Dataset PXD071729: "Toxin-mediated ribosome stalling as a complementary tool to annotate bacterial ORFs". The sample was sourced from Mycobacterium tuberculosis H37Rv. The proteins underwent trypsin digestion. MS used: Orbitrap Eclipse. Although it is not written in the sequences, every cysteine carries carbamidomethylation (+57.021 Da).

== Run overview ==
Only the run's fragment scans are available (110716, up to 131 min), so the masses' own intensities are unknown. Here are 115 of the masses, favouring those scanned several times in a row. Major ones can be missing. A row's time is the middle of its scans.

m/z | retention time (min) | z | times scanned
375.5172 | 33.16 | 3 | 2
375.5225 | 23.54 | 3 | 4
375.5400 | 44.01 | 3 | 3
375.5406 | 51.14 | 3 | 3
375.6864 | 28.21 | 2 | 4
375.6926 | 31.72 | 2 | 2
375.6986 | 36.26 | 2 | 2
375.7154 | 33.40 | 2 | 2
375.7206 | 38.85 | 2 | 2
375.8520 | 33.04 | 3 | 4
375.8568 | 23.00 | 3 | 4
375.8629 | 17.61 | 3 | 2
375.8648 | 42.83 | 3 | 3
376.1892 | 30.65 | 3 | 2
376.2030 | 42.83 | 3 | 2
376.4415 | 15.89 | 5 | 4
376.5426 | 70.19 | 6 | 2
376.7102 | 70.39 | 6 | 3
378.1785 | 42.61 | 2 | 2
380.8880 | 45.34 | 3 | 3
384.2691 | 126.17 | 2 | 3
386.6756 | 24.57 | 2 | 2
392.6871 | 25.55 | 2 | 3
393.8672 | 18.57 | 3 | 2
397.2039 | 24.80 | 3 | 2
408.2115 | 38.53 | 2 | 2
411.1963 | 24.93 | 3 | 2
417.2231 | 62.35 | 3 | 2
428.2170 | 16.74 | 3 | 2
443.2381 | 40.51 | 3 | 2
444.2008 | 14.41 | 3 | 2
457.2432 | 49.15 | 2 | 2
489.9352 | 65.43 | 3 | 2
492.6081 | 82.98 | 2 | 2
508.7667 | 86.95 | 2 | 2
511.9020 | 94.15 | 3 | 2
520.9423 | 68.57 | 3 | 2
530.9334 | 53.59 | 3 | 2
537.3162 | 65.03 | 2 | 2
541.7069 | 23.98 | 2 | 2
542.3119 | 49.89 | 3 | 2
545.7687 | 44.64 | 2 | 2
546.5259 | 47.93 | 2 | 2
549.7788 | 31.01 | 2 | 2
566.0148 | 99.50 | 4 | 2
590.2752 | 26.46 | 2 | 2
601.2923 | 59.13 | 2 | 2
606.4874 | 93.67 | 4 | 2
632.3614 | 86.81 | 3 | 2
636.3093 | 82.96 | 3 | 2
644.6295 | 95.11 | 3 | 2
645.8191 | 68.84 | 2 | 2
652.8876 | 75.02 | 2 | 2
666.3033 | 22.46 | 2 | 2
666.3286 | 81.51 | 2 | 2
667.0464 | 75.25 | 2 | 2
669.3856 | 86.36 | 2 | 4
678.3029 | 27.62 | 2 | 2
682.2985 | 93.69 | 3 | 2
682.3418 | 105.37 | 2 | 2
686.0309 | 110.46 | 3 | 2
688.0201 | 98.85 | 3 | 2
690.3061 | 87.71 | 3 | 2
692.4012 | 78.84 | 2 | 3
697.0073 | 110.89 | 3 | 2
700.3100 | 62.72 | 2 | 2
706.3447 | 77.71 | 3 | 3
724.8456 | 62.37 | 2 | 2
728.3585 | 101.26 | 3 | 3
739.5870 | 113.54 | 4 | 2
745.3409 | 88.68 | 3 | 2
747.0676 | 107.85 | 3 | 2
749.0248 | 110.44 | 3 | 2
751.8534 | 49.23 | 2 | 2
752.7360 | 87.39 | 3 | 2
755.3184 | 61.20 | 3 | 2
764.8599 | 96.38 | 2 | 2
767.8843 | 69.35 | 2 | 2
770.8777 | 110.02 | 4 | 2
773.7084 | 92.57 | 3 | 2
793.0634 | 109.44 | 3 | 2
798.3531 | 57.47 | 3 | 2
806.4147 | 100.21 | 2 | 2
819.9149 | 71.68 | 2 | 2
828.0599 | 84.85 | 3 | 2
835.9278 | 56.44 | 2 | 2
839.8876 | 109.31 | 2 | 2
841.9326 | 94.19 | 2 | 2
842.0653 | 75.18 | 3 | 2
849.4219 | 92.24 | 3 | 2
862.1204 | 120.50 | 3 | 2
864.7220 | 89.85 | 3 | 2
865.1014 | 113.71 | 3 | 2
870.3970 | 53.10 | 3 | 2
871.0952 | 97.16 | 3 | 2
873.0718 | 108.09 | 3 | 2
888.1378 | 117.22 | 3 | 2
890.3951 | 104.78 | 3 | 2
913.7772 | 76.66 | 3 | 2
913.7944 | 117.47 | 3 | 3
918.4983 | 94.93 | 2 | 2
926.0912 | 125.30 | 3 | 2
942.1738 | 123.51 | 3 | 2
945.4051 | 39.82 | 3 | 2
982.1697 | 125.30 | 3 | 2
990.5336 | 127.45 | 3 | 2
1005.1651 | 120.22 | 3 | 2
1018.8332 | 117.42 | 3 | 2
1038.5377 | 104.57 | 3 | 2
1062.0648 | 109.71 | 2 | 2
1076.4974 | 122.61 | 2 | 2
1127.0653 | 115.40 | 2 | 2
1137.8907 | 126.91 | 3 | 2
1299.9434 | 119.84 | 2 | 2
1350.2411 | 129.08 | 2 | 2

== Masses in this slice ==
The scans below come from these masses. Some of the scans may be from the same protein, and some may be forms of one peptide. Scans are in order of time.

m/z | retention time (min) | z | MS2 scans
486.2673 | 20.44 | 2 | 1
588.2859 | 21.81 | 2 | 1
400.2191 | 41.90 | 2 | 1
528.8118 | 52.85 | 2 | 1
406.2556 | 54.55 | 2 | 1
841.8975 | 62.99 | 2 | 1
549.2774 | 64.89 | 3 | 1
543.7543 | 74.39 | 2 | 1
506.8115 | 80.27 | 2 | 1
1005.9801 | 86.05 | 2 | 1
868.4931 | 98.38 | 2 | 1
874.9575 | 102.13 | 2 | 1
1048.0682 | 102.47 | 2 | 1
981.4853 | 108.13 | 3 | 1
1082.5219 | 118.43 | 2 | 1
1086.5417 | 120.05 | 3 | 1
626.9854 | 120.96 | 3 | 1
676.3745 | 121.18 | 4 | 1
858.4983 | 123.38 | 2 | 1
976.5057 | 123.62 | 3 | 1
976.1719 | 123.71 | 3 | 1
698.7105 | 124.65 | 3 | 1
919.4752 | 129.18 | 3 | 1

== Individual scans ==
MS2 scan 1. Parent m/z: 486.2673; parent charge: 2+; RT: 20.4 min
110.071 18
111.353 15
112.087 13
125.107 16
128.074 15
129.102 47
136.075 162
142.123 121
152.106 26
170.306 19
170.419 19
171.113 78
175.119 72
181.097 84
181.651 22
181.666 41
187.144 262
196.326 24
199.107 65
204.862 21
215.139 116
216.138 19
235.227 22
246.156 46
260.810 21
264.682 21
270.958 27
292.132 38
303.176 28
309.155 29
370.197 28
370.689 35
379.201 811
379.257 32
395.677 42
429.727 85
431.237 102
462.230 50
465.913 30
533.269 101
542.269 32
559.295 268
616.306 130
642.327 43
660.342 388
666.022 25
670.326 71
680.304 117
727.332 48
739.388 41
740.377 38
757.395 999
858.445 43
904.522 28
Assigned peaks: no ion series assigned
Rank 1: none found

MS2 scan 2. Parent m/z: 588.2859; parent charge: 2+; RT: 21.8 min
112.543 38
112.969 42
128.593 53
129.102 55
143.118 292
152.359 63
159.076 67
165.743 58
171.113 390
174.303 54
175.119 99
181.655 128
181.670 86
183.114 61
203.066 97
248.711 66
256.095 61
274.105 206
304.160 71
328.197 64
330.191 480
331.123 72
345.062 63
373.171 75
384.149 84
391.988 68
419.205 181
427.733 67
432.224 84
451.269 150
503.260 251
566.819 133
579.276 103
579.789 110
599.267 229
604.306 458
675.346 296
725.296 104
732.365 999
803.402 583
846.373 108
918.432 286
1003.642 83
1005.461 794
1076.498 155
Assigned peaks:
y1 +R	175.119
y2 +E	304.160
y3 +Q	432.224
y4 +A	503.260
y5 +T	604.306
y6 +A	675.346
y7 +G	732.365
y8 +A	803.402
y9 +D	918.432
y10 +S	1005.461
y11 +A	1076.498
b2 +VA	171.113
b4 +SD	373.171
a2	143.118
p-18(2+)	579.276
int AS	159.076
int SD	203.066
int ASD-18	256.095
int ASD	274.105
int SDAG	331.123
Rank 1: VASDAGATAQER
Estimated probability: 99%
Protein: Uncharacterized protein (Rv1748, P72005)

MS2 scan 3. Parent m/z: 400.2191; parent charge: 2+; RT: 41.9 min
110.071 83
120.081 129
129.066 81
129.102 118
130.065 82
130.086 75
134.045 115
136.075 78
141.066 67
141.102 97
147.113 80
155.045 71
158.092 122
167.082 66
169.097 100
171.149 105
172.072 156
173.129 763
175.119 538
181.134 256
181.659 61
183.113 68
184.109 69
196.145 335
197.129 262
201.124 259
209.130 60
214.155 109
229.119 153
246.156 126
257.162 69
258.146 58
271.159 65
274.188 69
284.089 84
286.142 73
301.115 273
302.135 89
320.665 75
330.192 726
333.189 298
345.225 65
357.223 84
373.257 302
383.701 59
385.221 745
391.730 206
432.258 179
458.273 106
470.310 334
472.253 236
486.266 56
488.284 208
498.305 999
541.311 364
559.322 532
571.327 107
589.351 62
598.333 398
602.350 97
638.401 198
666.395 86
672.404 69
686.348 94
Assigned peaks:
y1 +D	134.045
y3 +PA	302.135
b3 +RVE	385.221
b4 +I	498.305
b6 +PA	666.395
a3	357.223
a4	470.310
a6	638.401
Rank 1: RVEIPAD
Estimated probability: 55%
Protein: Phosphoserine phosphatase SerB2 (serB2, O53289), if the peptide is right

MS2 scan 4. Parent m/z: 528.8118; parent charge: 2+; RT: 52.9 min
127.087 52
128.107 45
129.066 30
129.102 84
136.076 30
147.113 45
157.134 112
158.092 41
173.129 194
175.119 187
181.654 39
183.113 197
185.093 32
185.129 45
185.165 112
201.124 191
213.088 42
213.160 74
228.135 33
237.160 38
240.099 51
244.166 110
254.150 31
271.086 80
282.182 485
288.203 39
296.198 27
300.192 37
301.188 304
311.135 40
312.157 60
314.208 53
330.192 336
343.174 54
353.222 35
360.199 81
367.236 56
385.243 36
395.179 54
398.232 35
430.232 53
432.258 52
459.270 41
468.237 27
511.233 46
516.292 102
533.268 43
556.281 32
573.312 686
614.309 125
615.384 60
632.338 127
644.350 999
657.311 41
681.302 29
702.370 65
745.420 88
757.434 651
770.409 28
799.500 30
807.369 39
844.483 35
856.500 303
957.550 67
Assigned peaks:
y1 +R	175.119
y4 +GGA	360.199
y5 +V	459.270
y6 +G	516.292
y7 +G	573.312
y8 +A	644.350
y9 +L	757.434
y10 +V	856.500
y11 +T	957.550
b2 +VT	201.124
b3 +V	300.192
y1-17	158.092
y4-17	343.174
y7-17	556.281
b2-18	183.113
b3-18	282.182
a2	173.129
int AG	129.066
int LA-28	157.134
int LA	185.129
int VL-28	185.165
int VL	213.160
int TVL-18	296.198
int TVL	314.208
int TVLA	385.243
Rank 1: VTVLAGGVGGAR
Estimated probability: 99%
Protein: Phosphoenolpyruvate transferase (fbiA, P9WP81)

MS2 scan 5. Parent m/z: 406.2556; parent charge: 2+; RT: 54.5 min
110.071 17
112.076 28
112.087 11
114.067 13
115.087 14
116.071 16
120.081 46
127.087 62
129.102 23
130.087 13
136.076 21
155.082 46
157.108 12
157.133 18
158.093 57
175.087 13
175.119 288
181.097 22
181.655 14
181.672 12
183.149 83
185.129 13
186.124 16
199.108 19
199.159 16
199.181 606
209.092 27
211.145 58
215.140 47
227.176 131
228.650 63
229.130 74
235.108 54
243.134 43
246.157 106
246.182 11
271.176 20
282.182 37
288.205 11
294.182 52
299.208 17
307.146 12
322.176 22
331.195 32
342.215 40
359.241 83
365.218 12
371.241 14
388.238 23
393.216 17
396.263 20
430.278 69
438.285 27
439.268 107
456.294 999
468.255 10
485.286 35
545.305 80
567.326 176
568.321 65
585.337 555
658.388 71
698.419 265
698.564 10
Assigned peaks:
y1 +R	175.119
y2 +A	246.157
y3 +L	359.241
y4 +P	456.294
y4(2+)	228.650
y5 +E	585.337
y6 +I	698.419
b2 +II	227.176
y1-18	157.108
y1-17	158.093
y2-17	229.130
y3-17	342.215
y4-18	438.285
y4-17	439.268
y5-18	567.326
a2	199.181
int LA-28	157.133
int PL-28	183.149
int LA	185.129
int PL	211.145
int IE-28	215.140
int IE	243.134
int PLA	282.182
R-17 immonium	112.087
Rank 1: IIEPLAR
Estimated probability: 95%
Protein: Phosphoserine phosphatase SerB2 (serB2, O53289)

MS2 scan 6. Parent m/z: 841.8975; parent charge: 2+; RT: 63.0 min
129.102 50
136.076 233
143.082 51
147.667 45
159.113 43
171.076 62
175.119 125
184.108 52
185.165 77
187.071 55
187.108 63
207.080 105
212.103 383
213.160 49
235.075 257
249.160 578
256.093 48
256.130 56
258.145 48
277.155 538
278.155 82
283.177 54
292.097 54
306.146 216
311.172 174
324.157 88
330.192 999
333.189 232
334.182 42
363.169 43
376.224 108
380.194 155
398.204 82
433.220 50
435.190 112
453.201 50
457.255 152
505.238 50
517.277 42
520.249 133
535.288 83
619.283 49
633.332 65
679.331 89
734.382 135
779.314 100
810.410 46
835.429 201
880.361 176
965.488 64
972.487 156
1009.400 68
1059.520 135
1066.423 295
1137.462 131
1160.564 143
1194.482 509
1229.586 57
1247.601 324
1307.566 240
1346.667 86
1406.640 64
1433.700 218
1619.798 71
Assigned peaks:
y1 +R	175.119
y3 +SA	333.189
y5 +GD	505.238
y6 +N	619.283
y7 +C	779.314
y8 +T	880.361
y9 +E	1009.400
y10 +G	1066.423
y11 +A	1137.462
y12 +G	1194.482
y13 +L	1307.566
y14 +V	1406.640
b2 +YL	277.155
b3 +V	376.224
a2	249.160
Y immonium	136.076
Rank 1: YLVLGAGETCNGDSAR
Estimated probability: 99%
Protein: Probable iron-sulfur-binding reductase (Rv0338c, O33268)

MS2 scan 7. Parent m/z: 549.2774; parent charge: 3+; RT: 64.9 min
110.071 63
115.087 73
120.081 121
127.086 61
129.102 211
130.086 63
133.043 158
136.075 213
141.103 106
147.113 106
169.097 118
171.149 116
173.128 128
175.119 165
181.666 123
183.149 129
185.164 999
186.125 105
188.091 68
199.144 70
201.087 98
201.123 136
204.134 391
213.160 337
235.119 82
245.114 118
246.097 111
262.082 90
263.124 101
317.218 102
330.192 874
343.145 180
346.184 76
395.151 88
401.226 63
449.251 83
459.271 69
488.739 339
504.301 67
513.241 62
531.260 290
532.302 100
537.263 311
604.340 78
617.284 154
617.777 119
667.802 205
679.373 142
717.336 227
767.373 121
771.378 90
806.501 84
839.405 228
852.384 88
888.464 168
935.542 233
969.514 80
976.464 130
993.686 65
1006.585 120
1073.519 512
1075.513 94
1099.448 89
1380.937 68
Assigned peaks:
y1 +K	147.113
y2 +G	204.134
y3 +I	317.218
y6 +FNT	679.373
y7 +C	839.405
y8 +H	976.464
y8(2+)	488.739
y9 +P	1073.519
y9(2+)	537.263
y10(2+) +C	617.284
y11(2+) +T	667.802
y12(2+) +V	717.336
b2 +IV	213.160
y1-18	129.102
y1-17	130.086
y2-18	186.125
y4-17(2+)	201.123
a2	185.164
int VV-28	171.149
int VV	199.144
int PH	235.119
int CPH	395.151
H immonium	110.071
F immonium	120.081
C(cam) immonium	133.043
Rank 1: IVVTCPHCFNTIGK
Estimated probability: 99%
Protein: Probable iron-sulfur-binding reductase (Rv0338c, O33268)

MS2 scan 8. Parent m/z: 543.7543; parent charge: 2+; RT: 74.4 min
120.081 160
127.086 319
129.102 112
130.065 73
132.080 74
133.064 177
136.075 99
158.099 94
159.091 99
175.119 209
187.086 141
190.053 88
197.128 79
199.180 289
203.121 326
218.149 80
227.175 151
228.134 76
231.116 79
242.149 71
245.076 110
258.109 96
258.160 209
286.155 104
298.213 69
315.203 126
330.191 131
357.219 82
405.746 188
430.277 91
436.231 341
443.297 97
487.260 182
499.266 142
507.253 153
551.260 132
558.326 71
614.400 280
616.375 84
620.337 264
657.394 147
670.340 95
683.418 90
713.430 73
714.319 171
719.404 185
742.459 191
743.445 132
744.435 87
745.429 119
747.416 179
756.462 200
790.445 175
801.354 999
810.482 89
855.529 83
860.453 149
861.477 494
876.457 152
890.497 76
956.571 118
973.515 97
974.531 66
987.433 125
Assigned peaks:
y1 +R	175.119
y4 +FGG	436.231
y5 +D	551.260
y6 +Y	714.319
y7 +S	801.354
y8 +W	987.433
b2 +VW	286.155
a2	258.160
F immonium	120.081
Y immonium	136.075
W immonium	159.091
Rank 1: VWSYDFGGR
Estimated probability: 99%
Protein: Probable transcriptional regulatory protein TcrX (tcrX, O69730)
Probable co-eluting peptide: MVLTTETVVVDKPAK [z=3] - y2 218.149, b2 231.116, y3 315.203, y4 443.297, y5 558.326, y6 657.394, y7 756.462, y8 855.529

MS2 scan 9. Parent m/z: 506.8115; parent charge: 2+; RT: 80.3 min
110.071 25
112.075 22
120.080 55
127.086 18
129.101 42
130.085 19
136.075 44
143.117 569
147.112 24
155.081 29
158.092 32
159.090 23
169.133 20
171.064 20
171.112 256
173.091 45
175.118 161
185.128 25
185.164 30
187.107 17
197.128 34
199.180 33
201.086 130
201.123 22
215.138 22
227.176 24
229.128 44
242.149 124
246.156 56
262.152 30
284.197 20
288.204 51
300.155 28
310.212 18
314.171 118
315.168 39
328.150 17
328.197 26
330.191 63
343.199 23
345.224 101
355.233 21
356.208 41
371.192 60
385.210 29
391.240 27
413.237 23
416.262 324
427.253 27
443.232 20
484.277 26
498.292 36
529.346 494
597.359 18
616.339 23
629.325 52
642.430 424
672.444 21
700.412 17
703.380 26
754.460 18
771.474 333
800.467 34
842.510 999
Assigned peaks:
y1 +R	175.118
y2 +A	246.156
y3 +V	345.224
y4 +A	416.262
y5 +L	529.346
y6 +L	642.430
y7 +E	771.474
y8 +A	842.510
b2 +AV	171.112
b3 +A	242.149
b4 +E	371.192
b5 +L	484.277
b6 +L	597.359
y1-17	158.092
y2-17	229.128
y3-17	328.197
a2	143.117
a4	343.199
int AE-28	173.091
int LA	185.128
int LL-28	199.180
int AE	201.086
int LL	227.176
int LAV	284.197
int VAE	300.155
int AEL	314.171
int LAVA	355.233
int VAEL	413.237
int AELL	427.253
Rank 1: AVAELLAVAR
Estimated probability: 99%
Protein: Probable iron-sulfur-binding reductase (Rv0338c, O33268)

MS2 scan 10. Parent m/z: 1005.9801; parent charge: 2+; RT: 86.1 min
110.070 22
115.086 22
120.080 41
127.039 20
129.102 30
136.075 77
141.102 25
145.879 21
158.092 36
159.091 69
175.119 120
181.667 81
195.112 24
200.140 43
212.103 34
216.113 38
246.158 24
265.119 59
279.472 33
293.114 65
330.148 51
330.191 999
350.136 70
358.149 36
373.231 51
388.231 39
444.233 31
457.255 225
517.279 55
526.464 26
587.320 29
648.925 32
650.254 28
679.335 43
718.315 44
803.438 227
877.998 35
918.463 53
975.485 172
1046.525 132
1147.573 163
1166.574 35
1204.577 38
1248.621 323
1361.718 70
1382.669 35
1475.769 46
Assigned peaks:
y1 +R	175.119
y2 +A	246.158
y4 +AA	388.231
y9	803.438
y10 +D	918.463
y11 +G	975.485
y12 +A	1046.525
y13 +T	1147.573
y14 +T	1248.621
y15 +I	1361.718
b2 +YE	293.114
b3 +G	350.136
b5 +WN	650.254
y1-17	158.092
a2	265.119
int GWN	358.149
Y immonium	136.075
W immonium	159.091
Rank 1: YEGWNITTAGDGSSAIAAAR
Estimated probability: 99%
Protein: Probable transcriptional regulatory protein TcrX (tcrX, O69730)

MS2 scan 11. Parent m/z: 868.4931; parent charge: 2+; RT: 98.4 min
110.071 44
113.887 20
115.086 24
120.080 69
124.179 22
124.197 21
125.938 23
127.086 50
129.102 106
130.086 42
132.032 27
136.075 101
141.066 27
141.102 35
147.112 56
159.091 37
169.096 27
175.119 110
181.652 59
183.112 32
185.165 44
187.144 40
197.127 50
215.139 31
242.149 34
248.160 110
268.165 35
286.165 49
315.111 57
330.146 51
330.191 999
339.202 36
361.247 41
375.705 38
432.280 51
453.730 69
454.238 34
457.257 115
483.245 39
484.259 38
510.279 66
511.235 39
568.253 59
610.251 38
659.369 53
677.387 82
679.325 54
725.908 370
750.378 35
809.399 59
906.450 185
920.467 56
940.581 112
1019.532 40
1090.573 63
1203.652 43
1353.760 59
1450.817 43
Assigned peaks:
y1 +K	147.112
y2 +T	248.160
y3 +L	361.247
y4 +A	432.280
y9	940.581
y13	1353.760
y13(2+)	677.387
y14 +P	1450.817
y14(2+)	725.908
y1-18	129.102
y1-17	130.086
b2-18	169.096
b3-18	268.165
b7-18	679.325
int PGC	315.111
int PLQ	339.202
int PPGCV	511.235
int PPGCVG	568.253
Rank 1: VSVPPGCVGPLQIALTK
Estimated probability: 90%
Protein: Phosphoserine phosphatase SerB2 (serB2, O53289)

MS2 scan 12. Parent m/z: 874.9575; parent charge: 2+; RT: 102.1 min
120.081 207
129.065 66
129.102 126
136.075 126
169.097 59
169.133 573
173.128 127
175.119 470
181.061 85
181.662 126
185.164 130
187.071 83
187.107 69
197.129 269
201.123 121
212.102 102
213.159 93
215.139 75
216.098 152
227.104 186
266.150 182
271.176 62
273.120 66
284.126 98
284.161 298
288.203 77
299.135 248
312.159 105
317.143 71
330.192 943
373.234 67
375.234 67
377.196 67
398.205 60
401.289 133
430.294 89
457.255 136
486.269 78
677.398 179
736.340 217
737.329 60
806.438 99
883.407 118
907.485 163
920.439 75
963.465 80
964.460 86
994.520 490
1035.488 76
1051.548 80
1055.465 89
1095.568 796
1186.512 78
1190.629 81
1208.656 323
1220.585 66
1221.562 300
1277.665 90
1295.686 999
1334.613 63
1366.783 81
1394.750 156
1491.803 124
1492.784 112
Assigned peaks:
y1 +R	175.119
y2 +L	288.203
y3 +L	401.289
y5 +FE	677.398
y6 +E	806.438
y7 +T	907.485
y8 +S	994.520
y9 +T	1095.568
y10 +L	1208.656
y11 +S	1295.686
y12 +V	1394.750
y13 +P	1491.803
b2 +AG	129.065
y2-17	271.176
y10-18	1190.629
y11-18	1277.665
int VS-18	169.097
int PV-28	169.133
int SL-28	173.128
int GE	187.071
int VS	187.107
int PV	197.129
int SL	201.123
int LT	215.139
int EP	227.104
int PVS-18	266.150
int GEP	284.126
int PVS	284.161
F immonium	120.081
Rank 1: AGEPVSLTSTEFELLR
Estimated probability: 99%
Protein: Probable transcriptional regulatory protein TcrX (tcrX, O69730)

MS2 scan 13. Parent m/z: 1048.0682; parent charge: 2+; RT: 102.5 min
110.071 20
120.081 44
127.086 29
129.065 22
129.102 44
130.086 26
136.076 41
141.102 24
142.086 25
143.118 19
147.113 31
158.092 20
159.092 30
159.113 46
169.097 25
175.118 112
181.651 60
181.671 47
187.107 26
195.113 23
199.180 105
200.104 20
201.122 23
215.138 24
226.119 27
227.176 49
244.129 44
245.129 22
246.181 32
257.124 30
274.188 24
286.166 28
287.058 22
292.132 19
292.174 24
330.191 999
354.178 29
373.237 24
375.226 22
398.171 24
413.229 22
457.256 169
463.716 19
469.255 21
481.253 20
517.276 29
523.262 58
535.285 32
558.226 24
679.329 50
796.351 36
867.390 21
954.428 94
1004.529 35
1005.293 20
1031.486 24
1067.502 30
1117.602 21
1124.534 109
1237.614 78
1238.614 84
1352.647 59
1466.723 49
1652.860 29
Assigned peaks:
y1 +K	147.113
y2 +V	246.181
y3 +E	375.226
y10	1004.529
y11 +L	1117.602
b2 +LI	227.176
y1-18	129.102
y1-17	130.086
a2	199.180
H immonium	110.071
Rank 1: LILTADVDHLGSIGDTVEVK
Estimated probability: 90%
Protein: Large ribosomal subunit protein bL9 (rplI, P9WH79)
Probable co-eluting peptide: SVGAQWLDLGISASGEGGYAR [z=2] - y1 175.118, b2 187.107, b3 244.129, y5 523.262, y9 867.390, y10 954.428, y12 1124.534, y13 1237.614, y14 1352.647

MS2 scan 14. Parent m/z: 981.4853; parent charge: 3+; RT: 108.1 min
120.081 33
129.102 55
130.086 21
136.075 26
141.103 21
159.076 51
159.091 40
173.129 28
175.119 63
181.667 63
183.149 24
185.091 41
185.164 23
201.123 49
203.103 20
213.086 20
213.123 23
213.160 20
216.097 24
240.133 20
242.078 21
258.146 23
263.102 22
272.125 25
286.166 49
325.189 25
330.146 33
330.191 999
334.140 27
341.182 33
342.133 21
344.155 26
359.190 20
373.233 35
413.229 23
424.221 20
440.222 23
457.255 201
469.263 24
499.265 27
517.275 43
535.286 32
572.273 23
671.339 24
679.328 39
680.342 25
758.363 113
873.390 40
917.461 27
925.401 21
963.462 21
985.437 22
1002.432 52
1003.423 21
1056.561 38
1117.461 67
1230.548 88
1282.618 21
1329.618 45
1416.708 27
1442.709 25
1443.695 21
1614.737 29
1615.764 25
Assigned peaks:
y1 +R	175.119
y5	671.339
y6 +S	758.363
y7 +D	873.390
y8 +E	1002.432
y9 +D	1117.461
y10 +L	1230.548
y11 +V	1329.618
y12 +L	1442.709
y14 +GD	1614.737
b2 +TG	159.076
b3 +V	258.146
b4 +T	359.190
b3-18	240.133
b4-18	341.182
int SGA	216.097
int VGD	272.125
int SGAQ	344.155
Rank 1: TGVTTVDSGAQLVVGDLVLDEDSHEVMR
Estimated probability: 90%
Protein: Probable transcriptional regulatory protein TcrX (tcrX, O69730)

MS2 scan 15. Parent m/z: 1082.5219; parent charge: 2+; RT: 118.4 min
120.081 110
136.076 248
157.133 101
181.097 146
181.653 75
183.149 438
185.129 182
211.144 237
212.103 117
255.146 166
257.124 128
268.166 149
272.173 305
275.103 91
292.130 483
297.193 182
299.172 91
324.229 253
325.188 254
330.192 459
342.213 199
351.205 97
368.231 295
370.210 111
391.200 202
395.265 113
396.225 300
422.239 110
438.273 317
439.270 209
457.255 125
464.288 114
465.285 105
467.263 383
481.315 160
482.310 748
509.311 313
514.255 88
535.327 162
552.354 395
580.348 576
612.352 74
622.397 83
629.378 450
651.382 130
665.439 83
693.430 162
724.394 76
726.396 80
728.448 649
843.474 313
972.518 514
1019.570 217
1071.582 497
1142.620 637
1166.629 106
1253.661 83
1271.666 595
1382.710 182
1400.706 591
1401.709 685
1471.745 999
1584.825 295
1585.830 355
Assigned peaks:
y9	1019.570
y10 +F	1166.629
y12 +SE	1382.710
b2 +YQ	292.130
b3 +V	391.200
b2-17	275.103
F immonium	120.081
Y immonium	136.076
Rank 1: YQVMMESEFPSELSVLFK
Estimated probability: 90%
Protein: Probable iron-sulfur-binding reductase (Rv0338c, O33268)
Probable co-eluting peptide: IAAGGPILAEEAVEDVFPLPR [z=2] - b2 185.129, b8 693.430, y9 1071.582, y10 1142.620, y12 1400.706, y14 1584.825

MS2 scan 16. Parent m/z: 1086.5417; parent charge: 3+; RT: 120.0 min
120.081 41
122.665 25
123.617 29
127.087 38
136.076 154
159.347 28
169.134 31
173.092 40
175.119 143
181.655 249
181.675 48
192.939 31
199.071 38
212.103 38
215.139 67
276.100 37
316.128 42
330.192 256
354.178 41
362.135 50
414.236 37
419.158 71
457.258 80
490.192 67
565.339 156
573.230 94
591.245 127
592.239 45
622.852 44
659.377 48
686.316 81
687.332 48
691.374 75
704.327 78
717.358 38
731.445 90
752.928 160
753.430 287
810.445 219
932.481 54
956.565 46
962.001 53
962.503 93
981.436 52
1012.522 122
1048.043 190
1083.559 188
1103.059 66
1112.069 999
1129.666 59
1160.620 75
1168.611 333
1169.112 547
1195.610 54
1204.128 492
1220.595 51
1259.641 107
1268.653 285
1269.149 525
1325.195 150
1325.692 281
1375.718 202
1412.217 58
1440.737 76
Assigned peaks:
y1 +R	175.119
y7	731.445
y10 +RLE	1129.666
y10(2+)	565.339
y11(2+) +D	622.852
y13(2+) +LF	752.928
y14(2+) +D	810.445
y17(2+) +STD	962.001
y18(2+) +T	1012.522
y19(2+) +A	1048.043
y20(2+) +A	1083.559
y21(2+) +G	1112.069
y22(2+) +I	1168.611
y23(2+) +A	1204.128
y24(2+) +E	1268.653
y25(2+) +L	1325.195
y26(2+) +T	1375.718
y21-18(2+)	1103.059
y23-17(2+)	1195.610
y24-18(2+)	1259.641
b2-18	199.071
b3-18	362.135
b4-18	419.158
b5-18	490.192
b6-18	591.245
b7-18	704.327
int AT	173.092
int TL	215.139
F immonium	120.081
Y immonium	136.076
y13(2+)+i	753.430
y17(2+)+i	962.503
y22(2+)+i	1169.112
y24(2+)+i	1269.149
y25(2+)+i	1325.692
Rank 1: ESYGATLEAIGAATSTDDLFDRLETAGTLLR
Estimated probability: 99%
Protein: Uncharacterized protein Rv2000 (Rv2000, P9WLN7)

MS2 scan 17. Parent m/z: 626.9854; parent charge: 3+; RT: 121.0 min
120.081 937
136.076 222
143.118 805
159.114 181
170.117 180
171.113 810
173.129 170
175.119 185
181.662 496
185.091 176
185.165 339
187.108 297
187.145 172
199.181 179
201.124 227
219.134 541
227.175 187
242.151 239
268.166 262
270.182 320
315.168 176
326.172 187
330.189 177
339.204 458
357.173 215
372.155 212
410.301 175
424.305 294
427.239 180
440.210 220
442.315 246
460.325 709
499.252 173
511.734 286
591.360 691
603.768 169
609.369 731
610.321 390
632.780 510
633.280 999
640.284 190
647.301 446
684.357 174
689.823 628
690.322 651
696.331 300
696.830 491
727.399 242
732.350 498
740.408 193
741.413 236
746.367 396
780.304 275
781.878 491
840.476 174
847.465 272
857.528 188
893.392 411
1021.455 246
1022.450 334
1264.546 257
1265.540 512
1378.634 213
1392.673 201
Assigned peaks:
y2 +IS	219.134
b2 +VA	171.113
b3 +V	270.182
b8	780.304
b9 +I	893.392
b10 +Q	1021.455
b13 +AGD	1264.546
y2-18	201.124
y9-18	840.476
b4-18	339.204
a2	143.118
Rank 1: VAVSVGDVIQAGDLIAVIS, carrying an iron(III) ion in place of three protons (+52.911 Da) at an undetermined site
Estimated probability: 40%
Protein: Biotinylated protein TB7.3 (Rv3221c, P9WPQ1), if the peptide is right

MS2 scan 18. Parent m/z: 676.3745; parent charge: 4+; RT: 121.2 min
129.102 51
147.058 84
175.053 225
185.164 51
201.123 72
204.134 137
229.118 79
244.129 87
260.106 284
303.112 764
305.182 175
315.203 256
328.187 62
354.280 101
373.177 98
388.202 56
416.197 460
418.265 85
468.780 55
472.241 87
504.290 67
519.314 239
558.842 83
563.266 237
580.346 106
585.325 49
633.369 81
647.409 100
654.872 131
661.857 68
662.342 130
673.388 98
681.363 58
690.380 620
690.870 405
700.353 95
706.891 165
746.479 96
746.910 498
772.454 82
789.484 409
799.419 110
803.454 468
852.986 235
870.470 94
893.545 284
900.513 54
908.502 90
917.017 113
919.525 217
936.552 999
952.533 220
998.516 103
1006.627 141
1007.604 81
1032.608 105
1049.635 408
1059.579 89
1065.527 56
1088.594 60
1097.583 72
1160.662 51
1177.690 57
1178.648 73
Assigned peaks:
y3 +PAK	315.203
y9(2+)	504.290
y12(2+) +SLD	661.857
y14(2+) +LG	746.910
y15(2+) +L	803.454
y16(2+) +V	852.986
y17(2+) +Q	917.017
y18(2+) +A	952.533
y20(2+) +DV	1059.579
b3 +SGV	244.129
b5 +EV	472.241
b6 +L	585.325
b7 +D	700.353
b8 +V	799.419
b10 +AQ	998.516
b11 +V	1097.583
y1-18	129.102
y2-17	201.123
y13-18(2+)	681.363
y17-17(2+)	908.502
int VEV	328.187
Rank 1: SGVEVLDVAQVLLGSLDHDKAQLPAK
Estimated probability: 99%
Protein: Probable iron-sulfur-binding reductase (Rv0338c, O33268)

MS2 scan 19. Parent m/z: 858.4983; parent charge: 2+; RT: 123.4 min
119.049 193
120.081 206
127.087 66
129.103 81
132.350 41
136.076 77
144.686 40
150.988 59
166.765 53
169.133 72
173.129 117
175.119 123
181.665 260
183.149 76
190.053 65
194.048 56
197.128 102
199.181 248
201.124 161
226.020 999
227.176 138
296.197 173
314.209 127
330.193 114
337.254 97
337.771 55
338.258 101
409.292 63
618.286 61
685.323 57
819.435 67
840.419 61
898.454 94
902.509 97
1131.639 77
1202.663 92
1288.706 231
Assigned peaks: no ion series assigned
Rank 1: no confident match

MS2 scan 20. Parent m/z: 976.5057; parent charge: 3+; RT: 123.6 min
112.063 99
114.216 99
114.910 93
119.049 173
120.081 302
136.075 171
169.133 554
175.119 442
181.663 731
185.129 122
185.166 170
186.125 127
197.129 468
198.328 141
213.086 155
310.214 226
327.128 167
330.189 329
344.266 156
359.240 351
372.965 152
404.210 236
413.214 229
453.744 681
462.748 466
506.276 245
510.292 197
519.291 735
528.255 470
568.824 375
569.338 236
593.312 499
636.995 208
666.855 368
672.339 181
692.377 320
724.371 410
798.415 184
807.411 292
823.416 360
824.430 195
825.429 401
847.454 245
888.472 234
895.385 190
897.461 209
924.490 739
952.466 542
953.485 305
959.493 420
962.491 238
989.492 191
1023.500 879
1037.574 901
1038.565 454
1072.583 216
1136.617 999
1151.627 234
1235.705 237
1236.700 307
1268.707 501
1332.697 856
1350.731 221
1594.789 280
Assigned peaks:
y1 +R	175.119
y3 +AL	359.240
y4 +M[+15.9949]	506.276
y5 +S	593.312
y6 +V	692.377
y7 +M	823.416
y8 +E	952.466
y9 +A	1023.500
y12 +PVL	1332.697
y12(2+)	666.855
b5	528.255
b7 +PV	724.371
b8 +T	825.429
b8(2+)	413.214
b9 +V	924.490
b9(2+)	462.748
b10 +L	1037.574
b10(2+)	519.291
b11(2+) +V	568.824
b12 +V	1235.705
b13 +D	1350.731
y9-64	959.493
y10-64	1072.583
y12-64	1268.707
b8-18	807.411
b8-18(2+)	404.210
b9-18(2+)	453.744
int PV-28	169.133
int LA	185.129
int PV	197.129
int PVL	310.214
int PVLAE	510.292
b12+i	1236.700
Rank 1: RADGQPVTVLVVDDEPVLAEMVSM[+15.9949]ALR picked at isotope +1
Estimated probability: 99%
Protein: Probable transcriptional regulatory protein TcrX (tcrX, O69730)

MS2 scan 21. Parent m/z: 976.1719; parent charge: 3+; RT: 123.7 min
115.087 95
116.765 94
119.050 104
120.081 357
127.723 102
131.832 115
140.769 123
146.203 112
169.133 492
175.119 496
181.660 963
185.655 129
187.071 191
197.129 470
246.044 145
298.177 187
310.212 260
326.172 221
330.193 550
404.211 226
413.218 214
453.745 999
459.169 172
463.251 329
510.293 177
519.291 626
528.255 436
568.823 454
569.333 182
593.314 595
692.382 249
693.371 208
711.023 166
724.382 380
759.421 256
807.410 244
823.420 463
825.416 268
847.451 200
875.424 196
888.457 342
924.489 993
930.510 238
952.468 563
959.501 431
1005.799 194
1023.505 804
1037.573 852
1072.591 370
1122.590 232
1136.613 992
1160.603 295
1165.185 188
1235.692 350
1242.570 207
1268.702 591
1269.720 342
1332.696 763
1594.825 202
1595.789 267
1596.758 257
Assigned peaks:
y1 +R	175.119
y5	593.314
y6 +V	692.382
y7 +M	823.420
y8 +E	952.468
y9 +A	1023.505
y12 +PVL	1332.696
b5	528.255
b7 +PV	724.382
b8 +T	825.416
b8(2+)	413.218
b9 +V	924.489
b10 +L	1037.573
b10(2+)	519.291
b11(2+) +V	568.823
b12 +V	1235.692
b15 +DDE	1594.825
y7-64	759.421
y9-64	959.501
y10-64	1072.591
y12-64	1268.702
b8-18	807.410
b8-18(2+)	404.211
b9-18(2+)	453.745
b10-18(2+)	510.293
int PV-28	169.133
int AD	187.071
int PV	197.129
int PVT	298.177
int PVL	310.212
int EPV	326.172
Rank 1: RADGQPVTVLVVDDEPVLAEMVSM[+15.9949]ALR
Estimated probability: 99%
Protein: Probable transcriptional regulatory protein TcrX (tcrX, O69730)

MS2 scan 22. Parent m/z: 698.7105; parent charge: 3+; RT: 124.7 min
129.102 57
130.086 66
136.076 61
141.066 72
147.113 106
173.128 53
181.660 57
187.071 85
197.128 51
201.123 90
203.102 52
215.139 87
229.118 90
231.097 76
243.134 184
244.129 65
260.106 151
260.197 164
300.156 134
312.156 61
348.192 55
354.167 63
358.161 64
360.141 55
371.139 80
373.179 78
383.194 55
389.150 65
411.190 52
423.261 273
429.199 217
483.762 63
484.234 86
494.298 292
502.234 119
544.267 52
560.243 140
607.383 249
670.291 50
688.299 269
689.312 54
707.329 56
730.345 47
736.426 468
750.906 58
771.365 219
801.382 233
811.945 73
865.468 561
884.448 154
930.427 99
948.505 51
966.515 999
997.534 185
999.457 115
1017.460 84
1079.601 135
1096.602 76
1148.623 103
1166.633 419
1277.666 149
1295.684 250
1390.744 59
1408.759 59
Assigned peaks:
y1 +K	147.113
y7	771.365
y8 +L	884.448
y9 +L	997.534
y10 +V	1096.602
y15(2+)	811.945
b3 +SGV	244.129
y1-18	129.102
y1-17	130.086
Rank 1: SGVEVLDVAQVLLGSLDHDK
Estimated probability: 90%
Protein: Probable iron-sulfur-binding reductase (Rv0338c, O33268)
Probable co-eluting peptide: ADLEMQIESLTEELAYLK [z=3] - b2 187.071, y2 260.197, b3 300.156, y3 423.261, b4 429.199, y4 494.298, b5 560.243, y5 607.383, b6 688.299, y6 736.426, b7 801.382, y7 865.468, b8 930.427, y8 966.515, b9 1017.460, y9 1079.601, y10 1166.633, y11 1295.684, y12 1408.759

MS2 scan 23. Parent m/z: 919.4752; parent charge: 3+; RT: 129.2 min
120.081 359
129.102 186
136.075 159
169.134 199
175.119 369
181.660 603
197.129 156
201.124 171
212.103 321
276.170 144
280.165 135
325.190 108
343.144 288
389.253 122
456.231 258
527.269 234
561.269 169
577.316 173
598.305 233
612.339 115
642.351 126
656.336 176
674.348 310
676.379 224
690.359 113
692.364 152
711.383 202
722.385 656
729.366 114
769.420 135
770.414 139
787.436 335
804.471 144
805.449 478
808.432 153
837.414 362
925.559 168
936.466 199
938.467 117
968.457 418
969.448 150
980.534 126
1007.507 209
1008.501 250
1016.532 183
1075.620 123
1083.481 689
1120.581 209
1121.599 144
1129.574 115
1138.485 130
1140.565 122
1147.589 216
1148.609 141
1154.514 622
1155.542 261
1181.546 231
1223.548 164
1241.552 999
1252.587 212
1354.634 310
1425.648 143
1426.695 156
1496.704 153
Assigned peaks:
y1 +R	175.119
y5	577.316
y6 +V	676.379
y8 +EM	936.466
y9 +A	1007.507
y10 +L	1120.581
b10	980.534
y9+i	1008.501
Rank 1: ADGQPVTVLVVDDEPVLAEMVSMALR picked at isotope +2
Estimated probability: 85%
Protein: Probable transcriptional regulatory protein TcrX (tcrX, O69730)

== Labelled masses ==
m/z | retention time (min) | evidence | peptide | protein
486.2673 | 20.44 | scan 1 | unknown | -
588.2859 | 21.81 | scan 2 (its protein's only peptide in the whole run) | VASDAGATAQER | Uncharacterized protein (P72005) (rests on one peptide)
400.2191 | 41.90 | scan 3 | RVEIPAD (uncertain) | serB2, if the peptide is right
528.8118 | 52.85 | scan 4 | VTVLAGGVGGAR | fbiA
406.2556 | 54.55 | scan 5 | IIEPLAR | serB2
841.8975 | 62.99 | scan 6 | YLVLGAGETCNGDSAR | Probable iron-sulfur-binding reductase (O33268)
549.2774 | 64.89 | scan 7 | IVVTCPHCFNTIGK | Probable iron-sulfur-binding reductase (O33268)
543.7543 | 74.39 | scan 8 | VWSYDFGGR | tcrX
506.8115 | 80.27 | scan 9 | AVAELLAVAR | Probable iron-sulfur-binding reductase (O33268)
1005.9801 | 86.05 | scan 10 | YEGWNITTAGDGSSAIAAAR | tcrX
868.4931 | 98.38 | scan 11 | VSVPPGCVGPLQIALTK | serB2
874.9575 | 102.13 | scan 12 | AGEPVSLTSTEFELLR | tcrX
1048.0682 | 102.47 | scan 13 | LILTADVDHLGSIGDTVEVK | rplI
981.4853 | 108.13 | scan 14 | TGVTTVDSGAQLVVGDLVLDEDSHEVMR | tcrX
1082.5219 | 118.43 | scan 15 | YQVMMESEFPSELSVLFK | Probable iron-sulfur-binding reductase (O33268)
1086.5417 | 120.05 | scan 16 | ESYGATLEAIGAATSTDDLFDRLETAGTLLR | Rv2000
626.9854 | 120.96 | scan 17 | VAVSVGDVIQAGDLIAVIS, carrying an iron(III) ion in place of three protons (+52.911 Da) at an undetermined site (only a guess) | Rv3221c, if the peptide is right
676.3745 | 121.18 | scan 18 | SGVEVLDVAQVLLGSLDHDKAQLPAK | Probable iron-sulfur-binding reductase (O33268)
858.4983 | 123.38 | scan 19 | unknown | -
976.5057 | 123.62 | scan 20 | RADGQPVTVLVVDDEPVLAEMVSM[+15.9949]ALR picked at isotope +1 | tcrX
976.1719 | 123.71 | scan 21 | RADGQPVTVLVVDDEPVLAEMVSM[+15.9949]ALR | tcrX
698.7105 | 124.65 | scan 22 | SGVEVLDVAQVLLGSLDHDK | Probable iron-sulfur-binding reductase (O33268)
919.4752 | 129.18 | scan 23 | ADGQPVTVLVVDDEPVLAEMVSMALR picked at isotope +2 | tcrX

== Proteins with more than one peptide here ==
- Scans 5 and 11: 2 peptides of Phosphoserine phosphatase SerB2 (serB2, O53289). These scans cover residues 142-158 and 279-285 of its 409 residues. Scan 3 may belong here too.
- Scans 6, 7, 9, 15, 18 and 22: 6 peptides of Probable iron-sulfur-binding reductase (Rv0338c, O33268). These scans cover residues 418-435, 497-506, 509-524, 557-570 and 707-732 of its 882 residues.
- Scans 8, 10, 12, 14, 20, 21 and 23: 6 peptides of Probable transcriptional regulatory protein TcrX (tcrX, O69730). These scans cover residues 3-49, 127-170 and 189-197 of its 234 residues.